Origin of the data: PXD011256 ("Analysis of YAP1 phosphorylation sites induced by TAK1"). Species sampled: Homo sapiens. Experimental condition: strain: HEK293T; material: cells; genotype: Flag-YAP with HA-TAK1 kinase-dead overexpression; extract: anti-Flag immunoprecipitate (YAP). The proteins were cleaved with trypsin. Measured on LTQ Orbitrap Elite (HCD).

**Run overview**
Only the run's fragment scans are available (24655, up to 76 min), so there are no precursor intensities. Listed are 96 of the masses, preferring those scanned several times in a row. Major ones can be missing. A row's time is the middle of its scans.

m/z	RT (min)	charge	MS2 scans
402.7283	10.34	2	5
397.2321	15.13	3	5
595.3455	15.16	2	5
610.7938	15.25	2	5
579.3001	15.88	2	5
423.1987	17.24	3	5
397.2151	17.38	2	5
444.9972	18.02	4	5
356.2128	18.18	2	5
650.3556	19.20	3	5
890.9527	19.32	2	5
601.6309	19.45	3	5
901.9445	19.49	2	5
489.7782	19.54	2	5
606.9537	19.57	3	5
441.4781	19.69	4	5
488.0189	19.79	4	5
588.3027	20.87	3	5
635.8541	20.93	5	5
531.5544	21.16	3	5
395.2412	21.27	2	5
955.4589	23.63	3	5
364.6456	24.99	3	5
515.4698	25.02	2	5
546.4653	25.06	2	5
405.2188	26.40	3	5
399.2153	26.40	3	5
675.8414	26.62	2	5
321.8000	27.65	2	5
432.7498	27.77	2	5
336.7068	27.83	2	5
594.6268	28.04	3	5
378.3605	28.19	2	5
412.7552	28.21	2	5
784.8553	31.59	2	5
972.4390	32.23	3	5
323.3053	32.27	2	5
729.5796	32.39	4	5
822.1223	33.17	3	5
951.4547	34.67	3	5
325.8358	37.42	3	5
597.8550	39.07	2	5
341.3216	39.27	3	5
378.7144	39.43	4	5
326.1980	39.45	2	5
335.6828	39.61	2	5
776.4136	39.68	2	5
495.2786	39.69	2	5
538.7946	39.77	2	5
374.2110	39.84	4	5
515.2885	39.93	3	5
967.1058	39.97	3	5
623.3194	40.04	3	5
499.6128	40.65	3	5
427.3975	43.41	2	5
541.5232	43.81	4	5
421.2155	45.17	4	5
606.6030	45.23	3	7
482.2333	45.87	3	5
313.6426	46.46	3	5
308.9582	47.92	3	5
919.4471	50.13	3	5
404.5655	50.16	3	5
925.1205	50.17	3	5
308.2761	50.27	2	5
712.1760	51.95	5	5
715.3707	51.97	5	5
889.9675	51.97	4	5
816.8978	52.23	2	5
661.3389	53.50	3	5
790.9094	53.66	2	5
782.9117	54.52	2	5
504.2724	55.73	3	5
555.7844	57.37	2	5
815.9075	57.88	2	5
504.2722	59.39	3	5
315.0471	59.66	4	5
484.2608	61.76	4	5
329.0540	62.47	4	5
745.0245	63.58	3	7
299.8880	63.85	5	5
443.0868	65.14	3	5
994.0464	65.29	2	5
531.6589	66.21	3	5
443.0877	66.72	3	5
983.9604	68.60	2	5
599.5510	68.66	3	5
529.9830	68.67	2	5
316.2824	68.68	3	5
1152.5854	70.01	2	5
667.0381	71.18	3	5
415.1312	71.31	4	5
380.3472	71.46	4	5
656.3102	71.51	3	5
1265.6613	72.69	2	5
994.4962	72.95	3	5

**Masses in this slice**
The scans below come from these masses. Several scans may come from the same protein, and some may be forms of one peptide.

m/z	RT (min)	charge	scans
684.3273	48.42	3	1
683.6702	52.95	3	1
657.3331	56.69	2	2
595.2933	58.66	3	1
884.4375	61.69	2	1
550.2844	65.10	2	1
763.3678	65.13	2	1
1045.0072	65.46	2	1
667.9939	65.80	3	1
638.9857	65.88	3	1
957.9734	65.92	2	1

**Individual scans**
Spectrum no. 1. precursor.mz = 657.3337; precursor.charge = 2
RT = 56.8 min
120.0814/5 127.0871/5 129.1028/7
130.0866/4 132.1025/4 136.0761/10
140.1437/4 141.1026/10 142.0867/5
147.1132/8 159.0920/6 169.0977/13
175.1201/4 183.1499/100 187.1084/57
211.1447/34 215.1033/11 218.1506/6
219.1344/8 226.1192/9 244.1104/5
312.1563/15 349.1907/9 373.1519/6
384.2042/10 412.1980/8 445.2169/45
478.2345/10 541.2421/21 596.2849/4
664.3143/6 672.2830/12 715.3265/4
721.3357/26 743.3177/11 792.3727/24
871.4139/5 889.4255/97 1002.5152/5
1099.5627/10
Marked peaks:
129.1028 y1-H2O
130.0866 y1-NH3
141.1026 internal PA-CO
147.1132 y1
159.0920 W immonium
169.0977 internal PA
183.1499 internal PL-CO
187.1084 a2
211.1447 internal PL
215.1033 b2
218.1506 y2
226.1192 internal PAG
244.1104 internal GW
312.1563 b3
349.1907 y3
373.1519 internal GWE
412.1980 internal PAGW
445.2169 y8^2
478.2345 y4
541.2421 internal PAGWE
664.3143 y5
672.2830 internal PAGWEM
721.3357 y6
792.3727 y7
871.4139 y8-H2O
889.4255 y8
1002.5152 y9
1099.5627 y10
Possible sequences:
  DVPLPAGWEMAK (confidence 99%)

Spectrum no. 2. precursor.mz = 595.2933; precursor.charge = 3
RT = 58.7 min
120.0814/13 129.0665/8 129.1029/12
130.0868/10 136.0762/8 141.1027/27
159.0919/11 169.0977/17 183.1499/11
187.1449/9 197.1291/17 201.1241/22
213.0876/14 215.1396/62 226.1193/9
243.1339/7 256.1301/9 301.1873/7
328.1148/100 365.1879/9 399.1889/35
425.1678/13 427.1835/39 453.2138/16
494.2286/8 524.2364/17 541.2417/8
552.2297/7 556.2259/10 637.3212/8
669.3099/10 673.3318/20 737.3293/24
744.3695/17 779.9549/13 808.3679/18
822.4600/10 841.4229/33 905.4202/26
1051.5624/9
Marked peaks:
129.1029 y1-H2O
130.0868 y1-NH3
159.0919 W immonium
201.1241 y2-NH3
215.1396 a2
226.1193 internal PAG
243.1339 b2
301.1873 y3-CH4SO
328.1148 internal PDD
365.1879 y3
427.1835 internal PDDV
453.2138 y8^2
494.2286 y4
524.2364 internal PDDVP
541.2417 internal PAGWE
552.2297 b5-H2O
637.3212 internal PDDVPL
669.3099 b6
673.3318 y6-CH4SO
737.3293 y6
744.3695 y7-CH4SO
808.3679 y7
841.4229 y8-CH4SO
905.4202 y8
1051.5624 y10-CH4SO
Possible sequences:
  EIPDDVPLPAGWEM[Oxidation]AK (confidence 90%)

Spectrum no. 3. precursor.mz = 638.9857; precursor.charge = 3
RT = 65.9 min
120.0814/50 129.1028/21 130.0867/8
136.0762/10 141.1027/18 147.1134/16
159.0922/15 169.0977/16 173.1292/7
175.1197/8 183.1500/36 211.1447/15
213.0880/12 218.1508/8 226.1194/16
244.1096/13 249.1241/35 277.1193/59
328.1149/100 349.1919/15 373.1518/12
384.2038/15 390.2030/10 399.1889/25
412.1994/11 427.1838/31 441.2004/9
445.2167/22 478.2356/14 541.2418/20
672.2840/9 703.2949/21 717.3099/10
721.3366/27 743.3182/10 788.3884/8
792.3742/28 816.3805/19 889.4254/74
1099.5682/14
Relative to scan 1, this peptide measures about 601.28 Da heavier. Recurring here: scan 1's y2, y3, y4, y6, y7, y8, y8^2 and y10. Moved by the same mass: that scan's b2 to 816.3805 (b7 here).
Marked peaks:
120.0814 F immonium
129.1028 y1-H2O
130.0867 y1-NH3
141.1027 internal PA-CO
147.1134 y1
159.0922 W immonium
169.0977 internal PA
183.1500 internal IP-CO
211.1447 internal IP
213.0880 internal PD
218.1508 y2
226.1194 internal PAG
244.1096 internal GW
249.1241 a2
277.1193 b2
328.1149 internal PDD
349.1919 y3
373.1518 internal GWE
390.2030 b3
412.1994 internal PAGW
427.1838 internal PDDV
441.2004 internal IPDD
445.2167 y8^2
478.2356 y4
541.2418 internal PAGWE
672.2840 internal PAGWEM
717.3099 b6
721.3366 y6
788.3884 a7
792.3742 y7
816.3805 b7
889.4254 y8
1099.5682 y10
Possible sequences:
  FEIPDDVPLPAGWEMAK (confidence 99%)

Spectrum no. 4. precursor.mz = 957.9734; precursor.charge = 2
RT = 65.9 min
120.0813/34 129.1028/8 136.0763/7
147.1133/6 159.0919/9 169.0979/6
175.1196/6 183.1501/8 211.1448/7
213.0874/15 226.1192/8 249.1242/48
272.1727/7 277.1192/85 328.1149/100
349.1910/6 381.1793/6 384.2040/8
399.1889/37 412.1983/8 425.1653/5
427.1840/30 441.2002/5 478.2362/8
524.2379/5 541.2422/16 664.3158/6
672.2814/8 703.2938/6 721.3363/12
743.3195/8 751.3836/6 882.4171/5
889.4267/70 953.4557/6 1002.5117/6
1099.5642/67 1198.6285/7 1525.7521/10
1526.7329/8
Same neutral mass as scan 3, at another charge and at about the same time. The peaks in common include scan 3's b2, y1, y3, y4, y6, y8 and y10.
Marked peaks:
120.0813 F immonium
129.1028 y1-H2O
147.1133 y1
159.0919 W immonium
169.0979 internal PA
183.1501 internal IP-CO
211.1448 internal IP
213.0874 internal PD
226.1192 internal PAG
249.1242 a2
277.1192 b2
328.1149 internal PDD
349.1910 y3
412.1983 internal PAGW
427.1840 internal PDDV
441.2002 internal IPDD
478.2362 y4
524.2379 internal PDDVP
541.2422 internal PAGWE
664.3158 y5
672.2814 internal PAGWEM
721.3363 y6
889.4267 y8
1002.5117 y9
1099.5642 y10
1198.6285 y11
1525.7521 y14
Possible sequences:
  FEIPDDVPLPAGWEMAK (confidence 99%)

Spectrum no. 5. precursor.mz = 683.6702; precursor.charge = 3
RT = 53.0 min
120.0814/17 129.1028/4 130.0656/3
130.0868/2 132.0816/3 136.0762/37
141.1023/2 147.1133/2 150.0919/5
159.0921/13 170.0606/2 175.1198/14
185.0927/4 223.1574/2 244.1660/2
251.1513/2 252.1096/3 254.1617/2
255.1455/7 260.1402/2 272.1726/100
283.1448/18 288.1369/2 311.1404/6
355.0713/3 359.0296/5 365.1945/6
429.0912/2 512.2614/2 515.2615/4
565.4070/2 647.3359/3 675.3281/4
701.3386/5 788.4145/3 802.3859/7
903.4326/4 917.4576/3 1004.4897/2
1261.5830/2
Marked peaks: none made
Possible sequences: unassigned

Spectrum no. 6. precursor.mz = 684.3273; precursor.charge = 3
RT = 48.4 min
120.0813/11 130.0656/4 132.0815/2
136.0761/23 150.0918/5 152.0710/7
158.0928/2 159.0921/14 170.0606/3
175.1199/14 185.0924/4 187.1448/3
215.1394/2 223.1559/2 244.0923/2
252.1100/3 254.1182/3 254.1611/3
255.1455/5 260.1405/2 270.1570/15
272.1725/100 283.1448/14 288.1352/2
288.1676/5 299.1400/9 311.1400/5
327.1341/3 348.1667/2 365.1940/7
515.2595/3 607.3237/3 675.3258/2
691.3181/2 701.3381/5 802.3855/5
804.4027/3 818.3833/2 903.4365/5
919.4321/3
Marked peaks:
120.0813 F immonium
136.0761 Y immonium
158.0928 y1-NH3
159.0921 W immonium
175.1199 y1
244.0923 internal DQ
254.1611 y2-H2O
255.1455 y2-NH3
260.1405 internal TW-CO
272.1725 y2
283.1448 a2
288.1352 internal TW
311.1400 b2
515.2595 y4
691.3181 b5
701.3381 y5
802.3855 y6
804.4027 b6
903.4365 y7
919.4321 b7
Possible sequences:
  YFLNH[Oxidation]IDQTTTWQDPR (confidence 70%)
  another sequence or form (confidence 30%)

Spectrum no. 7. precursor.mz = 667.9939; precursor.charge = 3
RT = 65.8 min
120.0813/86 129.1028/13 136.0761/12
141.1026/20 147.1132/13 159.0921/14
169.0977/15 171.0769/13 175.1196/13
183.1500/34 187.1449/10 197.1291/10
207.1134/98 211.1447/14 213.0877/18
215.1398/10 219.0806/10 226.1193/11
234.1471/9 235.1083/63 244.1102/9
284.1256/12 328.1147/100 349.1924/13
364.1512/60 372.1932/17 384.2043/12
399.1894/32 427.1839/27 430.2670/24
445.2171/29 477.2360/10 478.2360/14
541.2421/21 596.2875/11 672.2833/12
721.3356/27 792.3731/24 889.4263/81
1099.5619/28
Compared with scan 3, this peptide measures about 87.02 Da heavier. Shared peaks include that scan's y1, y3, y4, y6, y7, y8, y8^2 and y10. Shifted by that mass: that scan's b2 to 364.1512 (b3 here), b3 to 477.2360 (b4 here).
Marked peaks:
120.0813 F immonium
129.1028 y1-H2O
141.1026 internal PA-CO
147.1132 y1
159.0921 W immonium
169.0977 internal PA
183.1500 internal IP-CO
197.1291 internal VP
207.1134 a2
211.1447 internal IP
213.0877 internal PD
226.1193 internal PAG
235.1083 b2
244.1102 internal GW
328.1147 internal PDD
349.1924 y3
364.1512 b3
427.1839 internal PDDV
445.2171 y8^2
477.2360 b4
478.2360 y4
541.2421 internal PAGWE
672.2833 internal PAGWEM
721.3356 y6
792.3731 y7
889.4263 y8
1099.5619 y10
Possible sequences:
  SFEIPDDVPLPAGWEMAK (confidence 99%)

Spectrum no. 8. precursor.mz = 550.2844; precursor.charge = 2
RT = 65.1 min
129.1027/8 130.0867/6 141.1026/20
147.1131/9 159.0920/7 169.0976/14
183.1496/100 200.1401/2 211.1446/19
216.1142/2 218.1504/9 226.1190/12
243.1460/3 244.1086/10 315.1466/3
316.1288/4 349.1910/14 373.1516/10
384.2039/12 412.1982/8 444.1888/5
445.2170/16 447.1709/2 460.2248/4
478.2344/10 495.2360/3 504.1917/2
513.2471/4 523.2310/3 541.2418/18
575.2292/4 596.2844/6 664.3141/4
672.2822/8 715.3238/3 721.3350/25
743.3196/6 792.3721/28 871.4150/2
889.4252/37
Against scan 1, this peptide measures about 214.10 Da lighter. The peaks in common include scan 1's y2, y3, y4, y5, y6, y7, y8 and y8^2.
Marked peaks:
129.1027 y1-H2O
130.0867 y1-NH3
141.1026 internal PA-CO
147.1131 y1
159.0920 W immonium
169.0976 internal PA
183.1496 a2
200.1401 y2-H2O
211.1446 b2
216.1142 internal GW-CO
218.1504 y2
226.1190 internal PAG
244.1086 internal GW
315.1466 internal AGW
316.1288 internal WE
349.1910 y3
373.1516 internal GWE
412.1982 internal PAGW
444.1888 internal AGWE
445.2170 y8^2
447.1709 internal WEM
460.2248 y4-H2O
478.2344 y4
504.1917 internal GWEM
541.2418 internal PAGWE
664.3141 y5
672.2822 internal PAGWEM
721.3350 y6
792.3721 y7
871.4150 y8-H2O
889.4252 y8
Possible sequences:
  PLPAGWEMAK (confidence 99%)

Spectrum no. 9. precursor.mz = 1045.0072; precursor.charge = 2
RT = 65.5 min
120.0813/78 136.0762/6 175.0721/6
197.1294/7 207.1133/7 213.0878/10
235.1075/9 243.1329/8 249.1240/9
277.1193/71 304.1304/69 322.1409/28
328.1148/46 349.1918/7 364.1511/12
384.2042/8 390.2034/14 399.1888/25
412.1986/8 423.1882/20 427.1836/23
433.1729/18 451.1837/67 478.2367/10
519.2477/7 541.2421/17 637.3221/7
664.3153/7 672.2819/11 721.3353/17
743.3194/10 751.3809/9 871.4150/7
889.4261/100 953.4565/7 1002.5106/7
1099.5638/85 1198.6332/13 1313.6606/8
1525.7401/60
Against scan 7, this peptide measures about 87.04 Da heavier. Shared peaks include scan 7's y3, y4, y6, y8 and y10. Shifted by that mass: that scan's b2 to 322.1409 (b3 here), b3 to 451.1837 (b4 here).
Marked peaks:
120.0813 F immonium
175.0721 b2
197.1294 internal VP
207.1133 internal SF-CO
213.0878 internal PD
235.1075 internal SF
243.1329 internal EI
249.1240 internal FE-CO
277.1193 internal FE
304.1304 b3-H2O
322.1409 b3
328.1148 internal PDD
349.1918 y3
364.1511 internal SFE
390.2034 internal FEI
412.1986 internal PAGW
423.1882 a4
427.1836 internal PDDV
433.1729 b4-H2O
451.1837 b4
478.2367 y4
541.2421 internal PAGWE
637.3221 internal PDDVPL
664.3153 y5
672.2819 internal PAGWEM
721.3353 y6
871.4150 y8-H2O
889.4261 y8
1002.5106 y9
1099.5638 y10
1198.6332 y11
1313.6606 y12
1525.7401 y14
Possible sequences:
  SSFEIPDDVPLPAGWEMAK (confidence 99%)

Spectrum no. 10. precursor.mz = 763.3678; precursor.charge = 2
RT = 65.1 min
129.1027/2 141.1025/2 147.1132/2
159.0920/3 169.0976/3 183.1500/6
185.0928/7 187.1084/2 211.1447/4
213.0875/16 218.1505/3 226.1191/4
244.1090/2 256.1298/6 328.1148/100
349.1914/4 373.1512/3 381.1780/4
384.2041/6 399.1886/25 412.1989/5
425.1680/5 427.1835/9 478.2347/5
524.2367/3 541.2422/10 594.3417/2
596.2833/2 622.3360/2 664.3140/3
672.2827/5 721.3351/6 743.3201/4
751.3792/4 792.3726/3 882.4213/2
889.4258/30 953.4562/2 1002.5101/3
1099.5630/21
Against scan 1, the neutral mass is about 212.07 Da heavier. The peaks in common include that scan's y3, y4, y5, y6, y7, y8, y9 and y10. Shifted by that mass: that scan's b3 to 524.2367 (b5 here).
Marked peaks:
129.1027 y1-H2O
141.1025 internal PA-CO
147.1132 y1
159.0920 W immonium
169.0976 internal PA
183.1500 internal PL-CO
185.0928 a2
211.1447 internal PL
213.0875 b2
218.1505 y2
226.1191 internal PAG
244.1090 internal GW
328.1148 b3
349.1914 y3
373.1512 internal GWE
399.1886 a4
412.1989 internal PAGW
427.1835 b4
478.2347 y4
524.2367 b5
541.2422 internal PAGWE
622.3360 internal PLPAGW
664.3140 y5
672.2827 internal PAGWEM
721.3351 y6
792.3726 y7
889.4258 y8
1002.5101 y9
1099.5630 y10
Possible sequences:
  PDDVPLPAGWEMAK (confidence 90%)

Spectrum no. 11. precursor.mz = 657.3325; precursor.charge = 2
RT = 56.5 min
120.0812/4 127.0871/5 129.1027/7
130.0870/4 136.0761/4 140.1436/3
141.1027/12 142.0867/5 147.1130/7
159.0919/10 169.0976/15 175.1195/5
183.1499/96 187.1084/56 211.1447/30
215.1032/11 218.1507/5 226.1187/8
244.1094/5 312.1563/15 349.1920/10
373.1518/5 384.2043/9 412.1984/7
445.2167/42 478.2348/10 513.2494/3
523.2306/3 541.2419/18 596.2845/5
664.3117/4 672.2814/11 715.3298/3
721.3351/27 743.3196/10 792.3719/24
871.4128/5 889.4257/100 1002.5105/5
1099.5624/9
Same precursor as scan 1 and at about the same time. Shared peaks include that scan's y4, y5, y6, y7, y8, y8^2, y9 and y10.
Marked peaks:
129.1027 y1-H2O
130.0870 y1-NH3
141.1027 internal PA-CO
147.1130 y1
159.0919 W immonium
169.0976 internal PA
183.1499 internal PL-CO
187.1084 a2
211.1447 internal PL
215.1032 b2
218.1507 y2
226.1187 internal PAG
244.1094 internal GW
312.1563 b3
349.1920 y3
373.1518 internal GWE
412.1984 internal PAGW
445.2167 y8^2
478.2348 y4
541.2419 internal PAGWE
664.3117 y5
672.2814 internal PAGWEM
721.3351 y6
792.3719 y7
871.4128 y8-H2O
889.4257 y8
1002.5105 y9
1099.5624 y10
Possible sequences:
  DVPLPAGWEMAK (confidence 99%)

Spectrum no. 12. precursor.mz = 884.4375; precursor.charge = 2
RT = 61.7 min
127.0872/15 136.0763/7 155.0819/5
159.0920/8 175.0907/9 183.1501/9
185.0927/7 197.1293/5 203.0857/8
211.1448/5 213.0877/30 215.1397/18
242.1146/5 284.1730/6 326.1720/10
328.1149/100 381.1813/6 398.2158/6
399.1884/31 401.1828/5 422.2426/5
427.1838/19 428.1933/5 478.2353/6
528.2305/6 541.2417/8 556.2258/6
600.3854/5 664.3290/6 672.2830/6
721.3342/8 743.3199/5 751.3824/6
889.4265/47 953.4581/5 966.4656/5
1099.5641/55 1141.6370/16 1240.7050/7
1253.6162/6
Relative to scan 2, this peptide measures about 16.00 Da lighter. Moved by the same mass: scan 2's y4 to 478.2353, y6 to 721.3342, y8 to 889.4265.
Marked peaks:
159.0920 W immonium
215.1397 a2
326.1720 internal IPD
328.1149 internal PDD
427.1838 internal PDDV
478.2353 y4
541.2417 internal PAGWE
672.2830 internal PAGWEM
721.3342 y6
889.4265 y8
1099.5641 y10
Possible sequences:
  EIPDDVPLPAGWEMAK (confidence 75%)
  another sequence or form (confidence 25%)

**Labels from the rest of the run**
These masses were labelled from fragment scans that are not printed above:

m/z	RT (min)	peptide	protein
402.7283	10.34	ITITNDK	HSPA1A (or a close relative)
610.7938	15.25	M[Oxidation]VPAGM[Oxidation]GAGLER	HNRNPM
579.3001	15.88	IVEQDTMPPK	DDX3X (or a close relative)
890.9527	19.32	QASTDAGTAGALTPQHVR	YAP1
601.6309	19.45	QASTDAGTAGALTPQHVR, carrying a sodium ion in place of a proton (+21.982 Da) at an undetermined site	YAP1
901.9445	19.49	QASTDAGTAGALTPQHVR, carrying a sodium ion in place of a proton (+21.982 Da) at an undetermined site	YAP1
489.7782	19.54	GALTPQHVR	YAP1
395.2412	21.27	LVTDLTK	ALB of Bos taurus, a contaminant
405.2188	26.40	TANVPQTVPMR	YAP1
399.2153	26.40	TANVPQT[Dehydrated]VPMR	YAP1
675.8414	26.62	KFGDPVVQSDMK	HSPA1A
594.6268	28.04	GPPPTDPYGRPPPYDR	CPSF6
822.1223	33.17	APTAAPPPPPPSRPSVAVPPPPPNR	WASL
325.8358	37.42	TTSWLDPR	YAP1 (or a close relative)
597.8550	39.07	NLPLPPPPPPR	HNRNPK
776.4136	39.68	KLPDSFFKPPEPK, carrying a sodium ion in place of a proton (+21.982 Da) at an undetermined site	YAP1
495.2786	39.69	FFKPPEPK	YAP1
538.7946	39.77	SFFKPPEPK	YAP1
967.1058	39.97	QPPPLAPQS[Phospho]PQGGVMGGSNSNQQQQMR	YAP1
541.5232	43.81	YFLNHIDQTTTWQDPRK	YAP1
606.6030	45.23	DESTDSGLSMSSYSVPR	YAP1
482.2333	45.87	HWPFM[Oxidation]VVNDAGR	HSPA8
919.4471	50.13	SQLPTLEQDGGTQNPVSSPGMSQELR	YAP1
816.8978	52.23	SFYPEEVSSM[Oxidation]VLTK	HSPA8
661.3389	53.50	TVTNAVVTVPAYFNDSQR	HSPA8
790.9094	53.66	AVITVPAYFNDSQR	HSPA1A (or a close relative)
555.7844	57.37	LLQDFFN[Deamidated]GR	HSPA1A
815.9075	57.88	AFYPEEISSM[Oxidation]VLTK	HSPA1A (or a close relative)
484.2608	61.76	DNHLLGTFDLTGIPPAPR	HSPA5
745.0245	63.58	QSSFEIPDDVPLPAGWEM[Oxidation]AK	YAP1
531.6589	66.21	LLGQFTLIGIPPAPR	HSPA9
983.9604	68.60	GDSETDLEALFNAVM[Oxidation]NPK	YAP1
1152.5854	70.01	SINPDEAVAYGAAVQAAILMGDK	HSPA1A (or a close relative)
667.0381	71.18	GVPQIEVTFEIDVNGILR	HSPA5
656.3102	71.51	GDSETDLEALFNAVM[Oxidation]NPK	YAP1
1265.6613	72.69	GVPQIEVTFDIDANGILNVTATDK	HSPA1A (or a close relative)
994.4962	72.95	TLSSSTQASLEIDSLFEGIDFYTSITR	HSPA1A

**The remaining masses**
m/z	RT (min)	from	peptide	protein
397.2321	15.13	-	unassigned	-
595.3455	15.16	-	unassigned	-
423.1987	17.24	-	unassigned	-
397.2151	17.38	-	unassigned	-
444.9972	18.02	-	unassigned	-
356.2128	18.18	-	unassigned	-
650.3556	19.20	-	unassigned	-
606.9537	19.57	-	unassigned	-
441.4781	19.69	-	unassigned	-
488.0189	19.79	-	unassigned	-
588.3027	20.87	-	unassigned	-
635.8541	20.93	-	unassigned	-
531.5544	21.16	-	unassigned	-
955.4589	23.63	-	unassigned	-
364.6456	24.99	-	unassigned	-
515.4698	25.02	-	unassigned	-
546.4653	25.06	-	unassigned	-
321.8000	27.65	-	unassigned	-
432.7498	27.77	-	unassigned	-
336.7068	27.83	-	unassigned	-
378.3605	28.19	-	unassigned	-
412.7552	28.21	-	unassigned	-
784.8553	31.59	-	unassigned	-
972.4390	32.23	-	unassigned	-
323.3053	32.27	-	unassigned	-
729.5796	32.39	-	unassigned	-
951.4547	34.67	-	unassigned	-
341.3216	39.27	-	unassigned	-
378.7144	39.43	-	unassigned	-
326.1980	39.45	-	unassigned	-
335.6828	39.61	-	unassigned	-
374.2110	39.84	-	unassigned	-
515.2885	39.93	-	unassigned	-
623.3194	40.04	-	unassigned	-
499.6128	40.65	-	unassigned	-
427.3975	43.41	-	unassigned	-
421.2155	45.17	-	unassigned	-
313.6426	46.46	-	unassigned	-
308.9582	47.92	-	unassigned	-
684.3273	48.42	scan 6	YFLNH[Oxidation]IDQTTTWQDPR (uncertain)	YAP1, if the peptide is right
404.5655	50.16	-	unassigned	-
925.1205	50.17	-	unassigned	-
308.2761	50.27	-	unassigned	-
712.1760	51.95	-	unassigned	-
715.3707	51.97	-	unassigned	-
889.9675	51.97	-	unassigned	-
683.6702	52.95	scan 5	unassigned	-
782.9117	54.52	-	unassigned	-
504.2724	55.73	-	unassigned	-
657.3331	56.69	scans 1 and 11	DVPLPAGWEMAK	YAP1
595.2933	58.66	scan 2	EIPDDVPLPAGWEM[Oxidation]AK	YAP1
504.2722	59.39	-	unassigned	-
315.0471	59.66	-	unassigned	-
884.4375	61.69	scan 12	EIPDDVPLPAGWEMAK (uncertain)	YAP1, if the peptide is right
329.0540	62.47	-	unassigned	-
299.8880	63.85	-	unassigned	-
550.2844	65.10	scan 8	PLPAGWEMAK	YAP1
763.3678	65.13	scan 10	PDDVPLPAGWEMAK	YAP1
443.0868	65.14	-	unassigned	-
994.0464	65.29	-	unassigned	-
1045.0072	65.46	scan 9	SSFEIPDDVPLPAGWEMAK	YAP1
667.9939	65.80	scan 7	SFEIPDDVPLPAGWEMAK	YAP1
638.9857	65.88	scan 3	FEIPDDVPLPAGWEMAK	YAP1
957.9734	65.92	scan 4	FEIPDDVPLPAGWEMAK	YAP1
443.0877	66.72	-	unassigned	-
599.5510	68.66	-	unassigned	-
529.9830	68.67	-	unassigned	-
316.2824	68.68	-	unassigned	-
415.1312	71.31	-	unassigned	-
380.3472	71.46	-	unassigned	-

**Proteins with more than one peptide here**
- Scans 1, 2, 3, 4, 7, 8, 9, 10 and 11: 7 peptides of Transcriptional coactivator YAP1 (YAP1, P46937). These scans cover residues 163-181 of its 504 residues. Scans 6 and 12 may belong here too.